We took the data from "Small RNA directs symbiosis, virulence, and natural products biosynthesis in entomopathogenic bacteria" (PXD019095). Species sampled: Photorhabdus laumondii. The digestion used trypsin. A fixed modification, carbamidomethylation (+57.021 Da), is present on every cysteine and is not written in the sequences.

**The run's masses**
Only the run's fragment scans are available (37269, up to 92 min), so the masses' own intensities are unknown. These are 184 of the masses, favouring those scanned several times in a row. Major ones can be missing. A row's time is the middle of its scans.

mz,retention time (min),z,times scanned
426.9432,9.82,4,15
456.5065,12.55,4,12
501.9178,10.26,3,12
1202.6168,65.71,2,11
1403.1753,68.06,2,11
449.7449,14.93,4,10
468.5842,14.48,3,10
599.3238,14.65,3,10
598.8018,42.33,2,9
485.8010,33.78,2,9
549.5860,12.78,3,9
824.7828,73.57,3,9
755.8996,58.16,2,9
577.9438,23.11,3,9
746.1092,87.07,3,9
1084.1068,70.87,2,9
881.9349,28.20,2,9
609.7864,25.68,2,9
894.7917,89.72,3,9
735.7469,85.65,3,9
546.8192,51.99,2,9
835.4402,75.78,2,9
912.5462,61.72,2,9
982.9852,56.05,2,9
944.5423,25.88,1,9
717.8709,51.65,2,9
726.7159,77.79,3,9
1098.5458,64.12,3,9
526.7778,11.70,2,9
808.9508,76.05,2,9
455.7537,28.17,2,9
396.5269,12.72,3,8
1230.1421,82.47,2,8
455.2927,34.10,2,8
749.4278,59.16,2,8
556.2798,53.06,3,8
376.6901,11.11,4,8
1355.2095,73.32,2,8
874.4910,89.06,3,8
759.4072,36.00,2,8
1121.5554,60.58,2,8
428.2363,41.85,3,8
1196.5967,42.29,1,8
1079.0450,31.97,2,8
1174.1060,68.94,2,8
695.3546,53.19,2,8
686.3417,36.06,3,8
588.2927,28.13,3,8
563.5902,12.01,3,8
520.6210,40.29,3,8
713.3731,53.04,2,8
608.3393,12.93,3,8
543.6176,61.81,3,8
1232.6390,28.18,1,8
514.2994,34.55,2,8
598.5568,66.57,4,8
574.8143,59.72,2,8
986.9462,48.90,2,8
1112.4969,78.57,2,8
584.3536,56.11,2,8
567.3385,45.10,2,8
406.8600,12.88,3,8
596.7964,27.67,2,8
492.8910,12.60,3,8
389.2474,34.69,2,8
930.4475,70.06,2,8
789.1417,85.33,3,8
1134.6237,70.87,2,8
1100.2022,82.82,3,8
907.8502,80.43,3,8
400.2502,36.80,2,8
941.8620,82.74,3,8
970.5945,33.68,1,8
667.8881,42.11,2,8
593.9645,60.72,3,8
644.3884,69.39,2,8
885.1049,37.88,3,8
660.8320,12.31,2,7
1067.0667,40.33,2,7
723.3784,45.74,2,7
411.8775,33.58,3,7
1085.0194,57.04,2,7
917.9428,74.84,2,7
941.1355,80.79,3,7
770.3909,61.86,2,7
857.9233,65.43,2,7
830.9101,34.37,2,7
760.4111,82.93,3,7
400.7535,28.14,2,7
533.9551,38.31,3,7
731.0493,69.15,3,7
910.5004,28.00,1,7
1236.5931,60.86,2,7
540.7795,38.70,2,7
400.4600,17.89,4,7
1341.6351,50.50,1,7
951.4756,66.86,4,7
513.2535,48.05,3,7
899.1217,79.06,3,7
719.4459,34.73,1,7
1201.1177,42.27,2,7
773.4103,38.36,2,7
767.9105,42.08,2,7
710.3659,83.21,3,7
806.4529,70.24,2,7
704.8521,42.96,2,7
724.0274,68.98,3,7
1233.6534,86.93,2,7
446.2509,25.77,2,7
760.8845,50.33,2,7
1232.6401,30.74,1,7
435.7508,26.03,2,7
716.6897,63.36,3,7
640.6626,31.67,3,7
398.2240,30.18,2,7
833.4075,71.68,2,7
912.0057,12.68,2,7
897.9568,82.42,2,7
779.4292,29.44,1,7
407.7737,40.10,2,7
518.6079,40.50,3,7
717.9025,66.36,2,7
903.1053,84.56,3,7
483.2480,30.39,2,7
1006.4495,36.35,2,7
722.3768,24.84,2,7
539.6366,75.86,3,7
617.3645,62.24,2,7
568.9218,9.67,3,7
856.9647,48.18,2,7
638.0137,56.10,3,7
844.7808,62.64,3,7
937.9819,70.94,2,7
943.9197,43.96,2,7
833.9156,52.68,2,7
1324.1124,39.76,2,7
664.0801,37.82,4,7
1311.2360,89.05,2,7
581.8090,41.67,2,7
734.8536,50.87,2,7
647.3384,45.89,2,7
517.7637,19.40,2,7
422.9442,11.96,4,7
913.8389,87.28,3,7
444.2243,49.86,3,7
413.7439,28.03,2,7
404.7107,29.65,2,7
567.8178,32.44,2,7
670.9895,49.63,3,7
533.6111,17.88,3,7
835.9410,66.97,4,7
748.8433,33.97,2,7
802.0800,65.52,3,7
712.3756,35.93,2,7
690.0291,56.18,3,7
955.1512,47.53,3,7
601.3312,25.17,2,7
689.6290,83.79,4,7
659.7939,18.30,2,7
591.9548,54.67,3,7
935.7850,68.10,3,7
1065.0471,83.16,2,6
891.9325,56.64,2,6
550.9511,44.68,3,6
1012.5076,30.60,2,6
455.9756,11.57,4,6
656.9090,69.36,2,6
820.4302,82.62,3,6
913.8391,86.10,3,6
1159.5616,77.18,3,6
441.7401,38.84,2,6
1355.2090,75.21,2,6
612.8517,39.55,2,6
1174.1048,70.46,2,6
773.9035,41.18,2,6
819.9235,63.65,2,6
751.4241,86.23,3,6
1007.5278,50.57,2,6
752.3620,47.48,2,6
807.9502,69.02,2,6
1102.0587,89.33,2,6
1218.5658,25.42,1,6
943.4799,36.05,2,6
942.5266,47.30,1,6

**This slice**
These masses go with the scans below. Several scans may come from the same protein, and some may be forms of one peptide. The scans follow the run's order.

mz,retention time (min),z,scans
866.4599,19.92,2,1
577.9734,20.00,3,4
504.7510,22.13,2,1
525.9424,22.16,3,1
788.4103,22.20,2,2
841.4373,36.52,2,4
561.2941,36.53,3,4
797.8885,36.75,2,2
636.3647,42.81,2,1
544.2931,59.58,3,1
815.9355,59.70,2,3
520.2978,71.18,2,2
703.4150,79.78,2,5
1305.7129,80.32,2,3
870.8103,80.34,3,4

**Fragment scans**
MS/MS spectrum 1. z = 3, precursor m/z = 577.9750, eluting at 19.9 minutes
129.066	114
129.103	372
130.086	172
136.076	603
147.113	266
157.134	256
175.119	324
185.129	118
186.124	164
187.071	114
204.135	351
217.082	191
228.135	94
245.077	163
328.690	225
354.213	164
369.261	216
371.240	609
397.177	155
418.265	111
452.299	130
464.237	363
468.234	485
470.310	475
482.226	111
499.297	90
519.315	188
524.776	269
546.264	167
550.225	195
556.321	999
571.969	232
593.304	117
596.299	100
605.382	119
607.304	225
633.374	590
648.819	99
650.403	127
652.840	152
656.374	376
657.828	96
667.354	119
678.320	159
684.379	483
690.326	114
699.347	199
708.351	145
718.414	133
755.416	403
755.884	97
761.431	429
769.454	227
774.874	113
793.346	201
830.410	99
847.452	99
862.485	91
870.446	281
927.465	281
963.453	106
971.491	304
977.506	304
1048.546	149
Assigned peaks: [(136.076, "immonium Y"), (175.119, "y1+"), (186.124, "y3++"), (187.071, "int(DA)"), (217.082, "int(TD)"), (354.213, "y3-NH3+"), (369.261, "b3+"), (371.240, "y3+"), (452.299, "b4-H2O+"), (470.310, "b4+"), (499.297, "y4+"), (524.776, "b9++"), (556.321, "y5+"), (571.969, "precursor-H2O+++"), (605.382, "a5+"), (633.374, "b5+"), (667.354, "y6-NH3+"), (684.379, "y6+"), (755.416, "y7+"), (761.431, "b6+"), (862.485, "b7+"), (870.446, "y8+"), (971.491, "y9+"), (977.506, "b8+"), (1048.546, "b9+")]
Top candidate: RLVTYQTDAQGQPVR [very high]
Source protein: Succinate--CoA ligase [ADP-forming] subunit beta (sucC, Q7N6V5)

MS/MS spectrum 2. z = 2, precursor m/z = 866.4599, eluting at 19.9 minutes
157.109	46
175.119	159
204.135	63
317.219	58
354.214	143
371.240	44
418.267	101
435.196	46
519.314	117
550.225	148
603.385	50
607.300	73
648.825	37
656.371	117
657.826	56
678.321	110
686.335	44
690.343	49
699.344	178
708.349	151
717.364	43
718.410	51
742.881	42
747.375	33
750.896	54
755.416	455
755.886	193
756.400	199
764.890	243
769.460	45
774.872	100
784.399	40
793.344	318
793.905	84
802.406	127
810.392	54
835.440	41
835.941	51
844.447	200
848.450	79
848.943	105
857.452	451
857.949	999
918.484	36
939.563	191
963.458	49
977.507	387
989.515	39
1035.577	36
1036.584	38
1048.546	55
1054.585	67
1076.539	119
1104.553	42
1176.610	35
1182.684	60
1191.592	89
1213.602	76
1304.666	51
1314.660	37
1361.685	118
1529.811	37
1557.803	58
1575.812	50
The same neutral mass as scan 1, in a different charge state and at about the same time. Shared peaks include that scan's b8+, b9+, y1+, y3+ and y7+.
Assigned peaks: [(157.109, "y1-H2O+"), (175.119, "y1+"), (354.214, "y3-NH3+"), (371.240, "y3+"), (755.416, "y7+"), (857.452, "precursor-H2O++"), (857.949, "precursor-NH3++"), (977.507, "b8+"), (1048.546, "b9+"), (1176.610, "b10+"), (1361.685, "b12+"), (1529.811, "a14+"), (1557.803, "b14+"), (1575.812, "y14+")]
Top candidate: RLVTYQTDAQGQPVR [high]
Source protein: Succinate--CoA ligase [ADP-forming] subunit beta (sucC, Q7N6V5)

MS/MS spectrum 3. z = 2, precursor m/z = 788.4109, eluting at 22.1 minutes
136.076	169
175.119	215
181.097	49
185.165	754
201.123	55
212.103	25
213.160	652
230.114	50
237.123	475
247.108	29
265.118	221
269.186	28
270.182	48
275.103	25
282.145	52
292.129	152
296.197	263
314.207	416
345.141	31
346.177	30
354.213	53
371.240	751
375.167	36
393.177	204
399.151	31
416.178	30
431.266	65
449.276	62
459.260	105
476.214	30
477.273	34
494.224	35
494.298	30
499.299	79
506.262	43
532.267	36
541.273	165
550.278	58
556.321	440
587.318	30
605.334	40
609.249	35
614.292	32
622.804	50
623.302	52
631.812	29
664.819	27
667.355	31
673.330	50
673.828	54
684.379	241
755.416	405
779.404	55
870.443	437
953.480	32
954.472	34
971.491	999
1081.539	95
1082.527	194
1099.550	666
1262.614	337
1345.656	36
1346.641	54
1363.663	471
Relative to scan 1, the neutral mass is about 156.10 Da lighter. Shared peaks include that scan's y1+, y3+, y4+, y5+, y6+, y7+, y8+ and y9+. Shifted by that mass: scan 1's b3+ to 213.160 (b2+ here), b4+ to 314.207 (b3+ here), b5+ to 477.273 (b4+ here), b6+ to 605.334 (b5+ here).
Assigned peaks: [(136.076, "immonium Y"), (175.119, "y1+"), (185.165, "a2+"), (201.123, "int(VT)"), (212.103, "int(QT-H2O)"), (213.160, "b2+"), (230.114, "int(QT)"), (237.123, "int(TY-CO)"), (247.108, "int(TY-H2O)"), (265.118, "int(TY)"), (292.129, "int(YQ)"), (296.197, "b3-H2O+"), (314.207, "b3+"), (345.141, "int(QTD)"), (354.213, "y3-NH3+"), (371.240, "y3+"), (375.167, "int(TYQ-H2O)"), (393.177, "int(TYQ)"), (416.178, "int(QTDA)"), (449.276, "a4+"), (459.260, "b4-H2O+"), (477.273, "b4+"), (494.224, "int(TYQT)"), (499.299, "y4+"), (541.273, "y10-H2O++"), (550.278, "y10++"), (556.321, "y5+"), (587.318, "b5-H2O+"), (605.334, "b5+"), (622.804, "y11-H2O++"), (623.302, "y11-NH3++"), (631.812, "y11++"), (667.355, "y6-NH3+"), (673.330, "y12-H2O++"), (673.828, "y12-H2O++ 13C"), (684.379, "y6+"), (755.416, "y7+"), (779.404, "precursor-H2O++"), (870.443, "y8+"), (953.480, "y9-H2O+"), (954.472, "y9-NH3+"), (971.491, "y9+"), (1081.539, "y10-H2O+"), (1082.527, "y10-NH3+"), (1099.550, "y10+"), (1262.614, "y11+"), (1345.656, "y12-H2O+"), (1346.641, "y12-NH3+"), (1363.663, "y12+")]
Top candidate: LVTYQTDAQGQPVR [very high]
Source protein: Succinate--CoA ligase [ADP-forming] subunit beta (sucC, Q7N6V5)

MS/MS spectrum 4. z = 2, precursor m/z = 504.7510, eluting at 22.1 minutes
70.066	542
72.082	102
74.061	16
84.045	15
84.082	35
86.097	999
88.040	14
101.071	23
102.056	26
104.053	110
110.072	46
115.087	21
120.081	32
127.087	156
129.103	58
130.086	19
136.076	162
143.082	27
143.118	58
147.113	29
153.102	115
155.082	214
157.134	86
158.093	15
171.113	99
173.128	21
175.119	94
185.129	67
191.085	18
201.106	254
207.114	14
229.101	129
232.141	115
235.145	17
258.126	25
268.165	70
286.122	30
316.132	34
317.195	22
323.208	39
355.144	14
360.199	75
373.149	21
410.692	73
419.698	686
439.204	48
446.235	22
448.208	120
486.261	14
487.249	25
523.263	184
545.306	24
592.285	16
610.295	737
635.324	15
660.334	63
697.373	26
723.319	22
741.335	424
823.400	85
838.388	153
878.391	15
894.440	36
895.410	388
Assigned peaks: [(70.066, "immonium P"), (84.045, "immonium Q-NH3"), (86.097, "immonium L/I"), (101.071, "immonium Q"), (104.053, "immonium M"), (127.087, "int(GP-CO)"), (136.076, "immonium Y"), (143.118, "a2+"), (153.102, "b2-H2O+"), (155.082, "int(GP)"), (158.093, "y1-NH3+"), (171.113, "b2+"), (175.119, "y1+"), (201.106, "int(PM-CO)"), (229.101, "int(PM)"), (232.141, "y2+"), (268.165, "b3+"), (286.122, "int(GPM)"), (316.132, "int(PMS)"), (360.199, "y3+"), (373.149, "int(GPMS)"), (410.692, "y7-H2O++"), (419.698, "y7++"), (439.204, "y8-H2O++"), (448.208, "y8++"), (523.263, "y4+"), (592.285, "y5-H2O+"), (610.295, "y5+"), (723.319, "y6-H2O+"), (741.335, "y6+"), (838.388, "y7+"), (878.391, "y8-NH3+"), (895.410, "y8+")]
Top candidate: IGPMSYQGR [very high]
Source protein: Succinate--CoA ligase [ADP-forming] subunit beta (sucC, Q7N6V5)

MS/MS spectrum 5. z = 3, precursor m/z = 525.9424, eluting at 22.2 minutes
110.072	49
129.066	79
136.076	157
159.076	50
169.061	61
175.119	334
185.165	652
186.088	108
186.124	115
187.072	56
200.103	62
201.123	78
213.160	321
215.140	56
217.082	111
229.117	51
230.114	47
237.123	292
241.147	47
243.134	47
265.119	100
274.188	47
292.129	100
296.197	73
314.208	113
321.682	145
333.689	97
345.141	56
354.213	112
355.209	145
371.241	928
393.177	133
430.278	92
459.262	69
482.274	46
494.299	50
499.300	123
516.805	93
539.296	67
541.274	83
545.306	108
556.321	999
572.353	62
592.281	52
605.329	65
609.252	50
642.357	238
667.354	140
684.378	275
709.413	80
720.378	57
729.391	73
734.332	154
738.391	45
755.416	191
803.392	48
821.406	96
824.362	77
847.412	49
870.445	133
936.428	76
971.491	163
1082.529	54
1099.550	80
Same neutral mass as scan 3, at another charge and at about the same time. Recurring here: scan 3's y3+, y4+, y5+, y6+, y7+, y8+, y9+ and y10+.
Assigned peaks: [(136.076, "immonium Y"), (159.076, "int(DA-CO)"), (175.119, "y1+"), (185.165, "a2+"), (186.088, "int(QG)"), (186.124, "y3++"), (187.072, "int(DA)"), (200.103, "int(AQ)"), (201.123, "int(VT)"), (213.160, "b2+"), (217.082, "int(TD)"), (230.114, "int(QT)"), (237.123, "int(TY-CO)"), (265.119, "int(TY)"), (274.188, "y2+"), (292.129, "int(YQ)"), (296.197, "b3-H2O+"), (314.208, "b3+"), (345.141, "int(QTD)"), (354.213, "y3-NH3+"), (371.241, "y3+"), (393.177, "int(TYQ)"), (459.262, "b4-H2O+"), (482.274, "y4-NH3+"), (499.300, "y4+"), (539.296, "y5-NH3+"), (541.274, "y10-H2O++"), (556.321, "y5+"), (605.329, "b5+"), (667.354, "y6-NH3+"), (684.378, "y6+"), (738.391, "y7-NH3+"), (755.416, "y7+"), (803.392, "b7-H2O+"), (821.406, "b7+"), (870.445, "y8+"), (971.491, "y9+"), (1082.529, "y10-NH3+"), (1099.550, "y10+")]
Top candidate: LVTYQTDAQGQPVR [very high]
Source protein: Succinate--CoA ligase [ADP-forming] subunit beta (sucC, Q7N6V5)
Further peaks fit a co-eluting peptide: KGSASSTDLSPDAIAR [z=3] - y4+ 430.278, y5+ 545.306, y6+ 642.357, y7+ 729.391, b8+ 734.332, b9+ 847.412

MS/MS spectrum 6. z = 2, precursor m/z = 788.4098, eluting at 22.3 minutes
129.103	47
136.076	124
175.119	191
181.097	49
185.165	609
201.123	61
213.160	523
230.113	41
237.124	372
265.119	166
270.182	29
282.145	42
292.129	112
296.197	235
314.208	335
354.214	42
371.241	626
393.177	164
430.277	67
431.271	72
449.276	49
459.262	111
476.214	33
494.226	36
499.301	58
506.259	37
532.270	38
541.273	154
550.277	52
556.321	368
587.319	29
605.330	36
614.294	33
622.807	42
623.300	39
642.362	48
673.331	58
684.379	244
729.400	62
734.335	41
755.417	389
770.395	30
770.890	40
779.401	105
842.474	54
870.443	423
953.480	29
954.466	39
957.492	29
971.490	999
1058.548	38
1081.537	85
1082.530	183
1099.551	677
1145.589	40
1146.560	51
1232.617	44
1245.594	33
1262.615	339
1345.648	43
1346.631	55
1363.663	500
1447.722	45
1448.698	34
The same neutral mass as scan 5, at another charge and at about the same time. Shared peaks include scan 5's y3+, y4+, y5+, y6+, y7+, y8+, y9+ and y10+.
Assigned peaks: [(136.076, "immonium Y"), (175.119, "y1+"), (185.165, "a2+"), (201.123, "int(VT)"), (213.160, "b2+"), (230.113, "int(QT)"), (237.124, "int(TY-CO)"), (265.119, "int(TY)"), (292.129, "int(YQ)"), (296.197, "b3-H2O+"), (314.208, "b3+"), (354.214, "y3-NH3+"), (371.241, "y3+"), (393.177, "int(TYQ)"), (459.262, "b4-H2O+"), (494.226, "int(TYQT)"), (499.301, "y4+"), (541.273, "y10-H2O++"), (550.277, "y10++"), (556.321, "y5+"), (587.319, "b5-H2O+"), (605.330, "b5+"), (622.807, "y11-H2O++"), (623.300, "y11-NH3++"), (673.331, "y12-H2O++"), (684.379, "y6+"), (755.417, "y7+"), (779.401, "precursor-H2O++"), (870.443, "y8+"), (953.480, "y9-H2O+"), (954.466, "y9-NH3+"), (971.490, "y9+"), (1081.537, "y10-H2O+"), (1082.530, "y10-NH3+"), (1099.551, "y10+"), (1245.594, "y11-NH3+"), (1262.615, "y11+"), (1345.648, "y12-H2O+"), (1346.631, "y12-NH3+"), (1363.663, "y12+")]
Top candidate: LVTYQTDAQGQPVR [very high]
Source protein: Succinate--CoA ligase [ADP-forming] subunit beta (sucC, Q7N6V5)

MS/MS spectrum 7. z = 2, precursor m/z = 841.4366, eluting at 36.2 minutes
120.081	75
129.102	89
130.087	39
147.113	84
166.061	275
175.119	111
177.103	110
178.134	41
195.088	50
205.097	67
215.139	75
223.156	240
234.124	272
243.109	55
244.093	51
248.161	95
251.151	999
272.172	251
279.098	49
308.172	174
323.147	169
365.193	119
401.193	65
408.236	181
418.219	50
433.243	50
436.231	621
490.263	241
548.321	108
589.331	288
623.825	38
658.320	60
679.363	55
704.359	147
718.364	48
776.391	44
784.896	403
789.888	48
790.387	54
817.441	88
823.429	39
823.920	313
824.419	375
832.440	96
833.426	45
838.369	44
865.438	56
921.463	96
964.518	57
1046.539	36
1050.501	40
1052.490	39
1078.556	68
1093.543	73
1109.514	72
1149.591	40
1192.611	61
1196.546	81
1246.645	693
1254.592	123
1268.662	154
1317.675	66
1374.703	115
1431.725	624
Assigned peaks: [(120.081, "immonium F"), (129.102, "y1-H2O+"), (130.087, "y1-NH3+"), (147.113, "y1+"), (195.088, "int(HG)"), (223.156, "a2+"), (243.109, "int(GGGA)"), (248.161, "y2+"), (251.151, "b2+"), (308.172, "b3+"), (323.147, "int(HGGA)"), (365.193, "b4+"), (408.236, "a5+"), (418.219, "b5-H2O+"), (433.243, "y5+"), (436.231, "b5+"), (490.263, "y6+"), (589.331, "y7+"), (623.825, "y13++"), (658.320, "int(PANFLD)"), (704.359, "y8+"), (718.364, "b8+"), (784.896, "y17++"), (817.441, "y9+"), (832.440, "precursor-H2O++"), (865.438, "b9+"), (964.518, "y10+"), (1078.556, "y11+"), (1093.543, "b11+"), (1149.591, "y12+"), (1192.611, "b12+"), (1246.645, "y13+"), (1317.675, "y14+"), (1374.703, "y15+"), (1431.725, "y16+")]
Top candidate: LHGGAPANFLDVGGGATK [very high]
Source protein: Succinate--CoA ligase [ADP-forming] subunit beta (sucC, Q7N6V5)

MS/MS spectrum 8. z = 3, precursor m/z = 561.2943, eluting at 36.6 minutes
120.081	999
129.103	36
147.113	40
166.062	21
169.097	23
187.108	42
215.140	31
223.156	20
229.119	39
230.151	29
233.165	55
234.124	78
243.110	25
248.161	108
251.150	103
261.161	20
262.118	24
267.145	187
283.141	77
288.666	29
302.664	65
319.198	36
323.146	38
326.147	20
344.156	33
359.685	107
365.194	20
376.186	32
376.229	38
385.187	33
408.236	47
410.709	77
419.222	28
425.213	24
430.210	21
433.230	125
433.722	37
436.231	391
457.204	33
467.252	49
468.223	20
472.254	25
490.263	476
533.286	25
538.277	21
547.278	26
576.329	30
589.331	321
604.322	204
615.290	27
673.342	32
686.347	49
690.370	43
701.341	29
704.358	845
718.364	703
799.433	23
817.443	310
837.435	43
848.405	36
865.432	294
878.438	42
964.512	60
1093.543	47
The same neutral mass as scan 7, in a different charge state and at about the same time. The peaks in common include that scan's b11+, y1+, y2+, y6+, y7+, y8+, y9+ and y10+.
Assigned peaks: [(120.081, "immonium F"), (129.103, "y1-H2O+"), (147.113, "y1+"), (169.097, "int(AP)"), (223.156, "a2+"), (229.119, "int(LD)"), (230.151, "y2-H2O+"), (233.165, "int(FL-CO)"), (234.124, "int(NF-CO)"), (243.110, "int(GGGA)"), (248.161, "y2+"), (251.150, "b2+"), (261.161, "int(FL)"), (262.118, "int(NF)"), (267.145, "b6++"), (283.141, "int(PAN)"), (302.664, "b7++"), (319.198, "y3+"), (323.146, "int(HGGA)"), (359.685, "b8++"), (365.194, "b4+"), (376.186, "int(FLD)"), (408.236, "a5+"), (430.210, "int(PANF)"), (436.231, "b5+"), (472.254, "y6-H2O+"), (490.263, "y6+"), (533.286, "b6+"), (547.278, "b11++"), (576.329, "a7+"), (589.331, "y7+"), (604.322, "b7+"), (673.342, "b15-H2O++"), (686.347, "y8-H2O+"), (690.370, "a8+"), (701.341, "b8-NH3+"), (704.358, "y8+"), (718.364, "b8+"), (799.433, "y9-H2O+"), (817.443, "y9+"), (837.435, "a9+"), (848.405, "b9-NH3+"), (865.432, "b9+"), (964.512, "y10+"), (1093.543, "b11+")]
Top candidate: LHGGAPANFLDVGGGATK [very high]
Source protein: Succinate--CoA ligase [ADP-forming] subunit beta (sucC, Q7N6V5)

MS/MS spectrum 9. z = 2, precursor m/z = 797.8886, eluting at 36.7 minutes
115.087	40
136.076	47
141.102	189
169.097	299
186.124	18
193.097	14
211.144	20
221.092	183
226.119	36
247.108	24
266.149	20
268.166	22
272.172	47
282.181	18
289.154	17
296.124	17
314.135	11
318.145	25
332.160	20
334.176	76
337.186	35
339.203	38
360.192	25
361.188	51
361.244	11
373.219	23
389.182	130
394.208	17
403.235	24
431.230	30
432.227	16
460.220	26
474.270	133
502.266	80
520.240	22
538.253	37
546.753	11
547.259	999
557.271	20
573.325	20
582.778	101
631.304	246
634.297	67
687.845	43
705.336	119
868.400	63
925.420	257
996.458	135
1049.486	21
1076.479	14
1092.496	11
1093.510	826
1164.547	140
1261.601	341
Assigned peaks: [(136.076, "immonium Y"), (141.102, "int(PA-CO)"), (169.097, "int(PA)"), (193.097, "a2+"), (211.144, "int(LP)"), (221.092, "b2+"), (226.119, "int(PAG)"), (266.149, "int(PAP)"), (268.166, "int(GLP)"), (272.172, "y2+"), (282.181, "int(LPA)"), (334.176, "b3+"), (337.186, "int(PAPA)"), (339.203, "int(GLPA)"), (373.219, "y3+"), (389.182, "int(PAGY)"), (394.208, "int(PAPAG)"), (403.235, "a4+"), (431.230, "b4+"), (432.227, "b4+ 13C"), (460.220, "int(PAGYA)"), (474.270, "y4+"), (502.266, "b5+"), (538.253, "y10-H2O++"), (547.259, "y10++"), (557.271, "int(PAPAGY)"), (582.778, "y11++"), (631.304, "y12++"), (634.297, "y5+"), (687.845, "y13++"), (705.336, "y6+"), (868.400, "y7+"), (925.420, "y8+"), (996.458, "y9+"), (1076.479, "y10-NH3+"), (1093.510, "y10+"), (1164.547, "y11+"), (1261.601, "y12+")]
Top candidate: YGLPAPAGYACTTPR [very high]
Source protein: Succinate--CoA ligase [ADP-forming] subunit beta (sucC, Q7N6V5)

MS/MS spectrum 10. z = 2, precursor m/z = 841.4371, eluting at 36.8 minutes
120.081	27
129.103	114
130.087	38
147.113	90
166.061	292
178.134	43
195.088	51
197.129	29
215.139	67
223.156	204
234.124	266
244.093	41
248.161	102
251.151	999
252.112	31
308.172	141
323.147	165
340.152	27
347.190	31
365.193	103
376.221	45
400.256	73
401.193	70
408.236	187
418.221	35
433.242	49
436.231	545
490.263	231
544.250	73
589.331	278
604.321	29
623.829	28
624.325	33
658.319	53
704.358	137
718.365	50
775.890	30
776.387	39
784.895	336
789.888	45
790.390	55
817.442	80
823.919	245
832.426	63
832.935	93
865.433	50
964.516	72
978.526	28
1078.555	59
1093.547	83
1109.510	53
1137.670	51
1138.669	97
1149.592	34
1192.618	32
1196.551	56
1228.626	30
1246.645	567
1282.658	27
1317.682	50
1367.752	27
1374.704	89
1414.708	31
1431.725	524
Same precursor as scan 7. Recurring here: that scan's y11+, y12+, y13+, y13++, y14+, y15+, y16+ and y17++.
Assigned peaks: [(120.081, "immonium F"), (129.103, "y1-H2O+"), (130.087, "y1-NH3+"), (147.113, "y1+"), (195.088, "int(HG)"), (223.156, "a2+"), (248.161, "y2+"), (251.151, "b2+"), (252.112, "int(HGG)"), (308.172, "b3+"), (323.147, "int(HGGA)"), (365.193, "b4+"), (376.221, "y4+"), (408.236, "a5+"), (418.221, "b5-H2O+"), (433.242, "y5+"), (436.231, "b5+"), (490.263, "y6+"), (589.331, "y7+"), (604.321, "b7+"), (623.829, "y13++"), (624.325, "y13++ 13C"), (658.319, "int(PANFLD)"), (704.358, "y8+"), (718.365, "b8+"), (775.890, "y17-H2O++"), (776.387, "y17-NH3++"), (784.895, "y17++"), (817.442, "y9+"), (832.426, "precursor-H2O++"), (832.935, "precursor-H2O++ 13C"), (865.433, "b9+"), (964.516, "y10+"), (978.526, "b10+"), (1078.555, "y11+"), (1093.547, "b11+"), (1149.592, "y12+"), (1192.618, "b12+"), (1228.626, "y13-H2O+"), (1246.645, "y13+"), (1317.682, "y14+"), (1374.704, "y15+"), (1414.708, "y16-NH3+"), (1431.725, "y16+")]
Top candidate: LHGGAPANFLDVGGGATK [very high]
Source protein: Succinate--CoA ligase [ADP-forming] subunit beta (sucC, Q7N6V5)

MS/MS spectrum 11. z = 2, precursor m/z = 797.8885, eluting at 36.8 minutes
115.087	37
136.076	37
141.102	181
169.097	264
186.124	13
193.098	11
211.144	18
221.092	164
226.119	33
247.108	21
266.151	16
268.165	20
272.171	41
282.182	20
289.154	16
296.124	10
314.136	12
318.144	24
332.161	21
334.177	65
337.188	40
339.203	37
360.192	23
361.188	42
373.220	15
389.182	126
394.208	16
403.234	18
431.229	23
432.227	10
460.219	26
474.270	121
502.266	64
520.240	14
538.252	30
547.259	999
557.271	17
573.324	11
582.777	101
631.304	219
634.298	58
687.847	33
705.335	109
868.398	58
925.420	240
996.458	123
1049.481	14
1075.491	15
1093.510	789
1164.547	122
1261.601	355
Same precursor as scan 9 and at about the same time. The peaks in common include scan 9's y9+, y10+, y10++, y11+, y11++, y12+, y12++ and y13++.
Assigned peaks: [(136.076, "immonium Y"), (141.102, "int(PA-CO)"), (169.097, "int(PA)"), (193.098, "a2+"), (211.144, "int(LP)"), (221.092, "b2+"), (226.119, "int(PAG)"), (266.151, "int(PAP)"), (268.165, "int(GLP)"), (272.171, "y2+"), (282.182, "int(LPA)"), (334.177, "b3+"), (337.188, "int(PAPA)"), (339.203, "int(GLPA)"), (373.220, "y3+"), (389.182, "int(PAGY)"), (394.208, "int(PAPAG)"), (403.234, "a4+"), (431.229, "b4+"), (432.227, "b4+ 13C"), (460.219, "int(PAGYA)"), (474.270, "y4+"), (502.266, "b5+"), (538.252, "y10-H2O++"), (547.259, "y10++"), (557.271, "int(PAPAGY)"), (582.777, "y11++"), (631.304, "y12++"), (634.298, "y5+"), (687.847, "y13++"), (705.335, "y6+"), (868.398, "y7+"), (925.420, "y8+"), (996.458, "y9+"), (1075.491, "y10-H2O+"), (1093.510, "y10+"), (1164.547, "y11+"), (1261.601, "y12+")]
Top candidate: YGLPAPAGYACTTPR [very high]
Source protein: Succinate--CoA ligase [ADP-forming] subunit beta (sucC, Q7N6V5)

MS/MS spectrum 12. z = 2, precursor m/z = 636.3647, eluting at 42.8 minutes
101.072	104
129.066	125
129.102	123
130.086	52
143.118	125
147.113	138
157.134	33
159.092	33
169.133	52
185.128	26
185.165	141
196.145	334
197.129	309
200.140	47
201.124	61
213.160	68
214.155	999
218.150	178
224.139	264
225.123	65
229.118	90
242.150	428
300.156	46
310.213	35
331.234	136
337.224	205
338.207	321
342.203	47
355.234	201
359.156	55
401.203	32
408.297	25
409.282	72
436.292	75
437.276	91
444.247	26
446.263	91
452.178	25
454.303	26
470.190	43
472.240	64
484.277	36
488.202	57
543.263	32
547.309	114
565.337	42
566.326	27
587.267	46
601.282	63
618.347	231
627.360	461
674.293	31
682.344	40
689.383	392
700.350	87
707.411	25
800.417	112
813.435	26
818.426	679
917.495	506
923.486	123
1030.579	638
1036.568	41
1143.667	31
Assigned peaks: [(101.072, "a1+"), (129.102, "y1-H2O+"), (130.086, "y1-NH3+"), (147.113, "y1+"), (157.134, "int(IA-CO)"), (185.128, "int(IA)"), (185.165, "int(LV-CO)"), (200.140, "y2-H2O+"), (201.124, "y2-NH3+"), (213.160, "int(LV)"), (214.155, "a2+"), (218.150, "y2+"), (224.139, "b2-H2O+"), (225.123, "b2-NH3+"), (229.118, "int(VE)"), (242.150, "b2+"), (300.156, "int(VEA)"), (331.234, "y3+"), (337.224, "b3-H2O+"), (338.207, "b3-NH3+"), (342.203, "int(LVE)"), (355.234, "b3+"), (359.156, "int(AATD)"), (401.203, "y8-NH3++"), (436.292, "b4-H2O+"), (437.276, "b4-NH3+"), (446.263, "y4+"), (454.303, "b4+"), (547.309, "y5+"), (565.337, "b5-H2O+"), (618.347, "y6+"), (627.360, "precursor-H2O++"), (689.383, "y7+"), (707.411, "b7-H2O+"), (800.417, "y8-H2O+"), (818.426, "y8+"), (917.495, "y9+"), (923.486, "b9-H2O+"), (1030.579, "y10+"), (1036.568, "b10-H2O+"), (1143.667, "y11+")]
Top candidate: QILVEAATDIAK [very high]
Source protein: Succinate--CoA ligase [ADP-forming] subunit beta (sucC, Q7N6V5)

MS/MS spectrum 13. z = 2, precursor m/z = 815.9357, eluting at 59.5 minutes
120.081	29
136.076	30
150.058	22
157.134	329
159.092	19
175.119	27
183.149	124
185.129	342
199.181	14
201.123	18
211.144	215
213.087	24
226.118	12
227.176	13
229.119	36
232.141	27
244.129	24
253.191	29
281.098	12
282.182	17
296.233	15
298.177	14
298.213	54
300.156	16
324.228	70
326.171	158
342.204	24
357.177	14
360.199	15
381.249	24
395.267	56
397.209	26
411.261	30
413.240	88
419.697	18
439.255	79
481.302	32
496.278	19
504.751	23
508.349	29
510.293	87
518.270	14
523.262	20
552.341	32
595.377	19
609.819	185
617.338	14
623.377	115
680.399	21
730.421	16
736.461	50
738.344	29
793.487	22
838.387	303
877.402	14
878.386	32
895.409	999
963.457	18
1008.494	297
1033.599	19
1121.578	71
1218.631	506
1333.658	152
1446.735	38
Relative to scan 4, this peptide measures about 622.37 Da heavier. Shared peaks include scan 4's y1+, y2+, y3+, y4+, y7+, y7++ and y8+. Shifted by that mass: scan 4's b2+ to 793.487 (b8+ here).
Assigned peaks: [(136.076, "immonium Y"), (157.134, "a2+"), (175.119, "y1+"), (183.149, "int(PL-CO)"), (185.129, "b2+"), (199.181, "int(II-CO)"), (201.123, "int(ID-CO)"), (211.144, "int(PL)"), (213.087, "int(DP)"), (227.176, "int(II)"), (229.119, "int(ID)"), (232.141, "y2+"), (298.213, "b3+"), (324.228, "int(PLI)"), (326.171, "int(IDP)"), (342.204, "int(IID)"), (360.199, "y3+"), (381.249, "int(PLIG)"), (413.240, "b4+"), (419.697, "y7++"), (439.255, "int(IIDP)"), (504.751, "y9++"), (510.293, "b5+"), (523.262, "y4+"), (595.377, "a6+"), (609.819, "y11++"), (623.377, "b6+"), (736.461, "b7+"), (793.487, "b8+"), (838.387, "y7+"), (877.402, "y8-H2O+"), (878.386, "y8-NH3+"), (895.409, "y8+"), (1008.494, "y9+"), (1121.578, "y10+"), (1218.631, "y11+"), (1333.658, "y12+"), (1446.735, "y13+")]
Top candidate: AIIDPLIGPMSYQGR [very high]
Source protein: Succinate--CoA ligase [ADP-forming] subunit beta (sucC, Q7N6V5)

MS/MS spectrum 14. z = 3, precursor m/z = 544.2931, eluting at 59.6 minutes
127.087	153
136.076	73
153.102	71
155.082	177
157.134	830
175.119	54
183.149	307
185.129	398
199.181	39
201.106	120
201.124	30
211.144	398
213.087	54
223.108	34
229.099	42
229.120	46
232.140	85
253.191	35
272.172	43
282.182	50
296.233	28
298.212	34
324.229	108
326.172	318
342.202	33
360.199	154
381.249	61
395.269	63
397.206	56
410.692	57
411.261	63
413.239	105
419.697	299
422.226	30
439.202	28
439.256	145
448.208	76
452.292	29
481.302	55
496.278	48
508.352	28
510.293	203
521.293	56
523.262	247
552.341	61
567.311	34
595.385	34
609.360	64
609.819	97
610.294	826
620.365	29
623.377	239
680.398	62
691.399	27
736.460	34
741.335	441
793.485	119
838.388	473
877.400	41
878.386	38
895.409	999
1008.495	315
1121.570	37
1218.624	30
Same neutral mass as scan 13, at another charge and at about the same time. The peaks in common include scan 13's y4+, y7+, y7++, y8+, y9+, y10+, y11+ and y11++.
Assigned peaks: [(127.087, "int(GP-CO)"), (136.076, "immonium Y"), (155.082, "int(GP)"), (157.134, "a2+"), (175.119, "y1+"), (183.149, "int(PL-CO)"), (185.129, "b2+"), (201.106, "int(PM-CO)"), (201.124, "int(ID-CO)"), (211.144, "int(PL)"), (213.087, "int(DP)"), (229.099, "int(PM)"), (229.120, "int(ID)"), (232.140, "y2+"), (298.212, "b3+"), (324.229, "int(PLI)"), (326.172, "int(IDP)"), (342.202, "int(IID)"), (360.199, "y3+"), (381.249, "int(PLIG)"), (410.692, "y7-H2O++"), (413.239, "b4+"), (419.697, "y7++"), (439.202, "y8-H2O++"), (439.256, "int(IIDP)"), (448.208, "y8++"), (510.293, "b5+"), (523.262, "y4+"), (595.385, "a6+"), (609.819, "y11++"), (610.294, "y5+"), (623.377, "b6+"), (736.460, "b7+"), (741.335, "y6+"), (793.485, "b8+"), (838.388, "y7+"), (877.400, "y8-H2O+"), (878.386, "y8-NH3+"), (895.409, "y8+"), (1008.495, "y9+"), (1121.570, "y10+"), (1218.624, "y11+")]
Top candidate: AIIDPLIGPMSYQGR [very high]
Source protein: Succinate--CoA ligase [ADP-forming] subunit beta (sucC, Q7N6V5)

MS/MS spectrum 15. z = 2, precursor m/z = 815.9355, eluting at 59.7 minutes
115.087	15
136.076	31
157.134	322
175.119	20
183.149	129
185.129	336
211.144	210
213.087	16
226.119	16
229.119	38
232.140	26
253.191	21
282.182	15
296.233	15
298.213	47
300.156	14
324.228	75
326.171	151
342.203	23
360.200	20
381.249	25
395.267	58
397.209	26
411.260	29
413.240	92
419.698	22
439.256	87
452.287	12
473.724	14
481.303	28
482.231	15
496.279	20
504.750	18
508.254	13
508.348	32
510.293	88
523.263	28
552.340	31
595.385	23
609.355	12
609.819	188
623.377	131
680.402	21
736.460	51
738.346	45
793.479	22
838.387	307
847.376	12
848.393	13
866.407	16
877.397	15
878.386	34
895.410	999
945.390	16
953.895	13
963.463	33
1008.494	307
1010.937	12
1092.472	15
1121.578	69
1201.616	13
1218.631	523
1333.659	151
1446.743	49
The same precursor as scan 13 and at about the same time. The peaks in common include scan 13's y8+, y9+, y9++, y10+, y11+, y11++, y12+ and y13+.
Assigned peaks: [(136.076, "immonium Y"), (157.134, "a2+"), (175.119, "y1+"), (183.149, "int(PL-CO)"), (185.129, "b2+"), (211.144, "int(PL)"), (213.087, "int(DP)"), (229.119, "int(ID)"), (232.140, "y2+"), (298.213, "b3+"), (324.228, "int(PLI)"), (326.171, "int(IDP)"), (342.203, "int(IID)"), (360.200, "y3+"), (381.249, "int(PLIG)"), (413.240, "b4+"), (419.698, "y7++"), (439.256, "int(IIDP)"), (504.750, "y9++"), (510.293, "b5+"), (523.263, "y4+"), (595.385, "a6+"), (609.819, "y11++"), (623.377, "b6+"), (736.460, "b7+"), (793.479, "b8+"), (838.387, "y7+"), (877.397, "y8-H2O+"), (878.386, "y8-NH3+"), (895.410, "y8+"), (1008.494, "y9+"), (1121.578, "y10+"), (1218.631, "y11+"), (1333.659, "y12+"), (1446.743, "y13+")]
Top candidate: AIIDPLIGPMSYQGR [very high]
Source protein: Succinate--CoA ligase [ADP-forming] subunit beta (sucC, Q7N6V5)

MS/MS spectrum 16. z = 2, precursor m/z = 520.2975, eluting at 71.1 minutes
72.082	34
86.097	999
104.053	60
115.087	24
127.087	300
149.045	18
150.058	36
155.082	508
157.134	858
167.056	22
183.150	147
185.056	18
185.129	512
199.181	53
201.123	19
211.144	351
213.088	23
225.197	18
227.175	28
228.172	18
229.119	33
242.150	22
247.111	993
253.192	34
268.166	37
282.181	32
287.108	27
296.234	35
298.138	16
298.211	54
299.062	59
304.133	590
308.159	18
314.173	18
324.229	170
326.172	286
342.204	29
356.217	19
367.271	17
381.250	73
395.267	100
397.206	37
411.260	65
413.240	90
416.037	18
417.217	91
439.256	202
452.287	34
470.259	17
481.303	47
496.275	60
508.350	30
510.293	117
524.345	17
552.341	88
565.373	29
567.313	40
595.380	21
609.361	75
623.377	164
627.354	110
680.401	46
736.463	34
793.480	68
Compared with scan 15, this peptide measures about 591.28 Da lighter. The peaks in common include that scan's b2+, b3+, b4+, b5+, b6+, b7+ and b8+. Moved by the same mass: scan 15's y7+ to 247.111 (y2+ here), y8+ to 304.133 (y3+ here), y9+ to 417.217 (y4+ here), y11+ to 627.354 (y6+ here).
Assigned peaks: [(86.097, "immonium L/I"), (104.053, "immonium M"), (127.087, "int(GP-CO)"), (150.058, "y1+"), (155.082, "int(GP)"), (157.134, "a2+"), (183.150, "int(PL-CO)"), (185.129, "b2+"), (199.181, "int(II-CO)"), (201.123, "int(ID-CO)"), (211.144, "int(PL)"), (213.088, "int(DP)"), (227.175, "int(II)"), (229.119, "int(ID)"), (247.111, "y2+"), (268.166, "int(IGP)"), (298.211, "b3+"), (304.133, "y3+"), (324.229, "int(PLI)"), (326.172, "int(IDP)"), (342.204, "int(IID)"), (381.250, "int(PLIG)"), (413.240, "b4+"), (417.217, "y4+"), (439.256, "int(IIDP)"), (510.293, "b5+"), (595.380, "a6+"), (623.377, "b6+"), (627.354, "y6+"), (736.463, "b7+"), (793.480, "b8+")]
Top candidate: AIIDPLIGPM [very high]
Source protein: Succinate--CoA ligase [ADP-forming] subunit beta (sucC, Q7N6V5)

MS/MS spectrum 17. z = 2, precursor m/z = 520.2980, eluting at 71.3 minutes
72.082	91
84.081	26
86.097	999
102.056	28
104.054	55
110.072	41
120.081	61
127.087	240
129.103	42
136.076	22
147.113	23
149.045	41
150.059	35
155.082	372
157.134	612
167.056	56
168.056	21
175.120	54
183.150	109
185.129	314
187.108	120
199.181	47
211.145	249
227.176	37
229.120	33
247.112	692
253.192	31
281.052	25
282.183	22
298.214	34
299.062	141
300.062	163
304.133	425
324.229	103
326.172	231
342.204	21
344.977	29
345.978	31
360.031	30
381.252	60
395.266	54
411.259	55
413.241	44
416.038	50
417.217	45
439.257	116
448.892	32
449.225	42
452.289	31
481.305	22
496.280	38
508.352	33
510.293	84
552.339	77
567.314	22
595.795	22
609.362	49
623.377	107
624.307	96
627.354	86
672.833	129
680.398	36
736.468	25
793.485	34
The same precursor as scan 16 and at about the same time. The peaks in common include that scan's b6+, b7+, b8+, y1+, y2+, y3+, y4+ and y6+.
Assigned peaks: [(86.097, "immonium L/I"), (104.054, "immonium M"), (127.087, "int(GP-CO)"), (150.059, "y1+"), (155.082, "int(GP)"), (157.134, "a2+"), (183.150, "int(PL-CO)"), (185.129, "b2+"), (199.181, "int(II-CO)"), (211.145, "int(PL)"), (227.176, "int(II)"), (229.120, "int(ID)"), (247.112, "y2+"), (298.214, "b3+"), (304.133, "y3+"), (324.229, "int(PLI)"), (326.172, "int(IDP)"), (342.204, "int(IID)"), (381.252, "int(PLIG)"), (413.241, "b4+"), (417.217, "y4+"), (439.257, "int(IIDP)"), (510.293, "b5+"), (623.377, "b6+"), (627.354, "y6+"), (736.468, "b7+"), (793.485, "b8+")]
Top candidate: AIIDPLIGPM [very high]
Source protein: Succinate--CoA ligase [ADP-forming] subunit beta (sucC, Q7N6V5)

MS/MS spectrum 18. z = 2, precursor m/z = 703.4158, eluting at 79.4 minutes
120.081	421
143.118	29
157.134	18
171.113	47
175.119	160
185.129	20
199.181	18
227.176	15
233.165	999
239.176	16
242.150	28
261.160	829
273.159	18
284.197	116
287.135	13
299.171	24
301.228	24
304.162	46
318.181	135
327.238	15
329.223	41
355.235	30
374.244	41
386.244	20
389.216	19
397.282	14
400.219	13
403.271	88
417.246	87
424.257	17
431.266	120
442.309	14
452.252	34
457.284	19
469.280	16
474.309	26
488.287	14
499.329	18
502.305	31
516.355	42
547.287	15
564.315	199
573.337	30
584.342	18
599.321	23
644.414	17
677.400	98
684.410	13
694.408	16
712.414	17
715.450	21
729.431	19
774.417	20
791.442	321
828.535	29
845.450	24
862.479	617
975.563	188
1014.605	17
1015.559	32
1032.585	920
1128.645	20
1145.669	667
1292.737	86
Assigned peaks: [(120.081, "immonium F"), (143.118, "int(LG-CO)"), (157.134, "int(LA-CO)"), (171.113, "int(LG)"), (175.119, "y1+"), (185.129, "int(LA)"), (233.165, "a2+"), (242.150, "int(GLA)"), (261.160, "b2+"), (284.197, "int(LGL)"), (287.135, "y2-NH3+"), (299.171, "int(LAN)"), (304.162, "y2+"), (318.181, "int(FLG)"), (355.235, "int(LGLA)"), (374.244, "b3+"), (400.219, "y3-NH3+"), (403.271, "a4+"), (417.246, "y3+"), (431.266, "b4+"), (488.287, "y8++"), (547.287, "y4-NH3+"), (564.315, "y4+"), (573.337, "y10++"), (677.400, "y5+"), (694.408, "precursor-H2O++"), (729.431, "b7+"), (774.417, "y6-NH3+"), (791.442, "y6+"), (845.450, "y7-NH3+"), (862.479, "y7+"), (975.563, "y8+"), (1015.559, "y9-NH3+"), (1032.585, "y9+"), (1128.645, "y10-NH3+"), (1145.669, "y10+"), (1292.737, "y11+")]
Top candidate: IFLGLANLFLER [very high]
Source protein: Succinate--CoA ligase [ADP-forming] subunit beta (sucC, Q7N6V5)

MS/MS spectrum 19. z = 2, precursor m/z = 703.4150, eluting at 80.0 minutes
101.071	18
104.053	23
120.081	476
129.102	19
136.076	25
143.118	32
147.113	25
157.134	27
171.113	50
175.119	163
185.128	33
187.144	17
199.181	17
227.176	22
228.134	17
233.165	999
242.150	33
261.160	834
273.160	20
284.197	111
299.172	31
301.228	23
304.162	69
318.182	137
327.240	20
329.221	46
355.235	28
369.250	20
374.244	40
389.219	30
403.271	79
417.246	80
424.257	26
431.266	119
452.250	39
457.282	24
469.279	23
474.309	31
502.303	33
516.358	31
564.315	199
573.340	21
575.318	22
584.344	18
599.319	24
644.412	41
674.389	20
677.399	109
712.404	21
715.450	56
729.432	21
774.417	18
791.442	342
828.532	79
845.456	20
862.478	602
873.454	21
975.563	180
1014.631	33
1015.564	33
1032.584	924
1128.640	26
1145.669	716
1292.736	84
The same precursor as scan 18. Shared peaks include scan 18's y5+, y6+, y7+, y8+, y9+, y10+, y10++ and y11+.
Assigned peaks: [(120.081, "immonium F"), (143.118, "int(LG-CO)"), (157.134, "int(LA-CO)"), (171.113, "int(LG)"), (175.119, "y1+"), (185.128, "int(LA)"), (228.134, "int(NL)"), (233.165, "a2+"), (242.150, "int(GLA)"), (261.160, "b2+"), (284.197, "int(LGL)"), (299.172, "int(LAN)"), (304.162, "y2+"), (318.182, "int(FLG)"), (355.235, "int(LGLA)"), (374.244, "b3+"), (403.271, "a4+"), (417.246, "y3+"), (431.266, "b4+"), (564.315, "y4+"), (573.340, "y10++"), (677.399, "y5+"), (712.404, "b7-NH3+"), (729.432, "b7+"), (774.417, "y6-NH3+"), (791.442, "y6+"), (845.456, "y7-NH3+"), (862.478, "y7+"), (975.563, "y8+"), (1015.564, "y9-NH3+"), (1032.584, "y9+"), (1128.640, "y10-NH3+"), (1145.669, "y10+"), (1292.736, "y11+")]
Top candidate: IFLGLANLFLER [very high]
Source protein: Succinate--CoA ligase [ADP-forming] subunit beta (sucC, Q7N6V5)

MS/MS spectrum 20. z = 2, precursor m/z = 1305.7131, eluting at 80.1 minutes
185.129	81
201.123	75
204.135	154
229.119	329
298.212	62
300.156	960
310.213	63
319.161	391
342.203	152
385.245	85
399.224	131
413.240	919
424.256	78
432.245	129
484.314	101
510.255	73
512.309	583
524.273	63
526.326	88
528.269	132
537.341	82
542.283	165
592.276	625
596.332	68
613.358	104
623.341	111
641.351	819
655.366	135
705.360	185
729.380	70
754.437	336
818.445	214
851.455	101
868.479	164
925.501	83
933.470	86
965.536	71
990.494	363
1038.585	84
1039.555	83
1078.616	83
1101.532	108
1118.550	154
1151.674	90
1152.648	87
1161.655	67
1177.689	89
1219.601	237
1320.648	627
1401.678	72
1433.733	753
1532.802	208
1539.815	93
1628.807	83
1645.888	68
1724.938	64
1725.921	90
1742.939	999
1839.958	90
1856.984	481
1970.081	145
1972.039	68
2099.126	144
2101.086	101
Assigned peaks: [(185.129, "int(LA)"), (201.123, "a2+"), (204.135, "y2+"), (229.119, "b2+"), (298.212, "int(LAL)"), (300.156, "b3+"), (310.213, "int(PLV)"), (319.161, "y3+"), (342.203, "int(LVE)"), (385.245, "a4+"), (399.224, "int(GDLI)"), (413.240, "b4+"), (424.256, "int(NPLV)"), (432.245, "y4+"), (484.314, "a5+"), (512.309, "b5+"), (592.276, "y5+"), (613.358, "a6+"), (623.341, "b6-H2O+"), (641.351, "b6+"), (705.360, "y6+"), (754.437, "b7+"), (818.445, "y7+"), (851.455, "b8-NH3+"), (868.479, "b8+"), (933.470, "y8+"), (965.536, "b9+"), (990.494, "y9+"), (1078.616, "b10+"), (1101.532, "y10-NH3+"), (1118.550, "y10+"), (1177.689, "b11+"), (1219.601, "y11+"), (1320.648, "y12+"), (1433.733, "y13+"), (1532.802, "y14+"), (1645.888, "y15+"), (1724.938, "y16-H2O+"), (1725.921, "y16-NH3+"), (1742.939, "y16+"), (1839.958, "y17-NH3+"), (1856.984, "y17+"), (1970.081, "y18+"), (2099.126, "y19+")]
Top candidate: DLALVEINPLVITTQGDLICLDGK [very high]
Source protein: Succinate--CoA ligase [ADP-forming] subunit beta (sucC, Q7N6V5)

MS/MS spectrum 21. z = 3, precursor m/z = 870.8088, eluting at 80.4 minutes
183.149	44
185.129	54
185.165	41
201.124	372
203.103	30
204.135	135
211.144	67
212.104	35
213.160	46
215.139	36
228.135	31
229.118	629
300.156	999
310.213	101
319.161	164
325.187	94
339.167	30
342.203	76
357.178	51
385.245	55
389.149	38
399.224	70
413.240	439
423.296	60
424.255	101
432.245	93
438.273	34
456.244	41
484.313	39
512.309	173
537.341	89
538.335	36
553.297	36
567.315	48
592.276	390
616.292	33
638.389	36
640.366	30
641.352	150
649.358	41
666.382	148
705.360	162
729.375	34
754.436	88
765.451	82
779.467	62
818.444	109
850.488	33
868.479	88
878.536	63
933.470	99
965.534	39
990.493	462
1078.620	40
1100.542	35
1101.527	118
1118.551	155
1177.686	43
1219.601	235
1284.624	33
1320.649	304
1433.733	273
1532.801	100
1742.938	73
The same neutral mass as scan 20, in a different charge state and at about the same time. Shared peaks include that scan's y8+, y9+, y10+, y11+, y12+, y13+, y14+ and y16+.
Assigned peaks: [(183.149, "int(PL-CO)"), (185.129, "int(LA)"), (185.165, "int(LV-CO)"), (201.124, "a2+"), (203.103, "int(TT)"), (204.135, "y2+"), (211.144, "int(PL)"), (212.104, "int(NP)"), (213.160, "int(LV)"), (215.139, "int(IT)"), (228.135, "int(IN)"), (229.118, "b2+"), (300.156, "b3+"), (310.213, "int(PLV)"), (319.161, "y3+"), (325.187, "int(INP)"), (339.167, "int(EIN-H2O)"), (342.203, "int(LVE)"), (357.178, "int(EIN)"), (385.245, "a4+"), (389.149, "int(CLD)"), (399.224, "int(GDLI)"), (413.240, "b4+"), (423.296, "int(PLVI)"), (424.255, "int(NPLV)"), (432.245, "y4+"), (438.273, "int(INPL)"), (456.244, "int(VEIN)"), (484.313, "a5+"), (512.309, "b5+"), (592.276, "y5+"), (641.352, "b6+"), (705.360, "y6+"), (754.436, "b7+"), (818.444, "y7+"), (868.479, "b8+"), (933.470, "y8+"), (965.534, "b9+"), (990.493, "y9+"), (1078.620, "b10+"), (1100.542, "y10-H2O+"), (1101.527, "y10-NH3+"), (1118.551, "y10+"), (1177.686, "b11+"), (1219.601, "y11+"), (1320.649, "y12+"), (1433.733, "y13+"), (1532.801, "y14+"), (1742.938, "y16+")]
Top candidate: DLALVEINPLVITTQGDLICLDGK [very high]
Source protein: Succinate--CoA ligase [ADP-forming] subunit beta (sucC, Q7N6V5)

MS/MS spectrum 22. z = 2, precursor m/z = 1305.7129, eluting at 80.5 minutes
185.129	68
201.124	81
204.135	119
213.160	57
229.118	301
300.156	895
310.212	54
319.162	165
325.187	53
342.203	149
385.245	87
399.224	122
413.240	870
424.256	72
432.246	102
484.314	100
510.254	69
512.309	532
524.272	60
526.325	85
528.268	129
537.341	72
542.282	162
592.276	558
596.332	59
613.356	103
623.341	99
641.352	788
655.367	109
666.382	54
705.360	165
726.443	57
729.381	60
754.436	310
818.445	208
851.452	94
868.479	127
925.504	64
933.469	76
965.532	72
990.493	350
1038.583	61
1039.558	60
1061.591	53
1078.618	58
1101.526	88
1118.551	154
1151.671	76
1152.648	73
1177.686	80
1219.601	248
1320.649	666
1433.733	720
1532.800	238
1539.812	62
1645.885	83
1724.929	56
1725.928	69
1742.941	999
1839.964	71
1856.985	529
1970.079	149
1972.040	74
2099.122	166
Same precursor as scan 20 and at about the same time. The peaks in common include that scan's y12+, y13+, y14+, y15+, y16+, y17+, y18+ and y19+.
Assigned peaks: [(185.129, "int(LA)"), (201.124, "a2+"), (204.135, "y2+"), (213.160, "int(LV)"), (229.118, "b2+"), (300.156, "b3+"), (310.212, "int(PLV)"), (319.162, "y3+"), (325.187, "int(INP)"), (342.203, "int(LVE)"), (385.245, "a4+"), (399.224, "int(GDLI)"), (413.240, "b4+"), (424.256, "int(NPLV)"), (432.246, "y4+"), (484.314, "a5+"), (512.309, "b5+"), (592.276, "y5+"), (613.356, "a6+"), (623.341, "b6-H2O+"), (641.352, "b6+"), (705.360, "y6+"), (726.443, "a7+"), (754.436, "b7+"), (818.445, "y7+"), (851.452, "b8-NH3+"), (868.479, "b8+"), (933.469, "y8+"), (965.532, "b9+"), (990.493, "y9+"), (1061.591, "b10-NH3+"), (1078.618, "b10+"), (1101.526, "y10-NH3+"), (1118.551, "y10+"), (1177.686, "b11+"), (1219.601, "y11+"), (1320.649, "y12+"), (1433.733, "y13+"), (1532.800, "y14+"), (1645.885, "y15+"), (1724.929, "y16-H2O+"), (1725.928, "y16-H2O+ 13C"), (1742.941, "y16+"), (1839.964, "y17-NH3+"), (1856.985, "y17+"), (1970.079, "y18+"), (2099.122, "y19+")]
Top candidate: DLALVEINPLVITTQGDLICLDGK [very high]
Source protein: Succinate--CoA ligase [ADP-forming] subunit beta (sucC, Q7N6V5)

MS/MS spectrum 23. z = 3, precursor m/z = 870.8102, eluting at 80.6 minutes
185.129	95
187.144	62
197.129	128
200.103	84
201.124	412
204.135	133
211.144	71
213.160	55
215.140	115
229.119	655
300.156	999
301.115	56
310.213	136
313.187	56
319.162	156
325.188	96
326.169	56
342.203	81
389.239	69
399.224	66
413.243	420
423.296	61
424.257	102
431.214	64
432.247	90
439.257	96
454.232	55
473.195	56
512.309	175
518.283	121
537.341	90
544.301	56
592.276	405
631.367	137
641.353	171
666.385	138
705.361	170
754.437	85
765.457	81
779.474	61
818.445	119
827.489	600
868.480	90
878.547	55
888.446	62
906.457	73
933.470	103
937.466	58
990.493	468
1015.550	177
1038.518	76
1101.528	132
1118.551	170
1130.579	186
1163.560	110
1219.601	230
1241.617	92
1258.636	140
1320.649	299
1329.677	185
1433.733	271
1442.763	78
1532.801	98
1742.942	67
The same neutral mass as scan 22, in a different charge state and at about the same time. The peaks in common include that scan's y8+, y9+, y10+, y11+, y12+, y13+, y14+ and y16+.
Assigned peaks: [(185.129, "int(LA)"), (201.124, "a2+"), (204.135, "y2+"), (211.144, "int(PL)"), (213.160, "int(LV)"), (229.119, "b2+"), (300.156, "b3+"), (301.115, "int(QGD)"), (310.213, "int(PLV)"), (319.162, "y3+"), (325.188, "int(INP)"), (342.203, "int(LVE)"), (399.224, "int(GDLI)"), (413.243, "b4+"), (423.296, "int(PLVI)"), (424.257, "int(NPLV)"), (432.247, "y4+"), (454.232, "int(EINP)"), (512.309, "b5+"), (592.276, "y5+"), (641.353, "b6+"), (705.361, "y6+"), (754.437, "b7+"), (818.445, "y7+"), (868.480, "b8+"), (933.470, "y8+"), (990.493, "y9+"), (1101.528, "y10-NH3+"), (1118.551, "y10+"), (1219.601, "y11+"), (1320.649, "y12+"), (1433.733, "y13+"), (1532.801, "y14+"), (1742.942, "y16+")]
Top candidate: DLALVEINPLVITTQGDLICLDGK [very high]
Source protein: Succinate--CoA ligase [ADP-forming] subunit beta (sucC, Q7N6V5)
Further peaks fit a co-eluting peptide: ITESLFSGAAADLTEADFAQLAQDGMPVIELEK [z=4] - b2+ 215.140, y3+ 389.239, b4+ 431.214, y4+ 518.283, b5+ 544.301, y5+ 631.367, y7+ 827.489, b9+ 906.457, y9+ 1015.550, y10+ 1130.579, b12+ 1163.560, y11+ 1258.636, y12+ 1329.677, y13+ 1442.763

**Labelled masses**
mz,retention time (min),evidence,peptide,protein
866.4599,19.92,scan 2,RLVTYQTDAQGQPVR,sucC
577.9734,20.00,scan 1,RLVTYQTDAQGQPVR,sucC
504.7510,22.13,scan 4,IGPMSYQGR,sucC
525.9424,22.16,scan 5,LVTYQTDAQGQPVR,sucC
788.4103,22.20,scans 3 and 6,LVTYQTDAQGQPVR,sucC
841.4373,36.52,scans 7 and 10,LHGGAPANFLDVGGGATK,sucC
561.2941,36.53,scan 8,LHGGAPANFLDVGGGATK,sucC
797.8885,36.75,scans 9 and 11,YGLPAPAGYACTTPR,sucC
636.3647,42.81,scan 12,QILVEAATDIAK,sucC
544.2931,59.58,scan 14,AIIDPLIGPMSYQGR,sucC
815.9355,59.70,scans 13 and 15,AIIDPLIGPMSYQGR,sucC
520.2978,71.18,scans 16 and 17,AIIDPLIGPM,sucC
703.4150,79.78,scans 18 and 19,IFLGLANLFLER,sucC
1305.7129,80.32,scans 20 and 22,DLALVEINPLVITTQGDLICLDGK,sucC
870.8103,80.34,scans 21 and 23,DLALVEINPLVITTQGDLICLDGK,sucC

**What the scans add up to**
- Scans 1, 2, 3, 4, 5, 6, 7, 8, 9, 10, 11, 12, 13, 14, 15, 16, 17, 18, 19, 20, 21, 22 and 23: 10 peptides of Succinate--CoA ligase [ADP-forming] subunit beta (sucC, Q7N6V5). These scans cover residues 15-29, 80-106, 147-161, 180-215 and 278-295 of its 388 residues.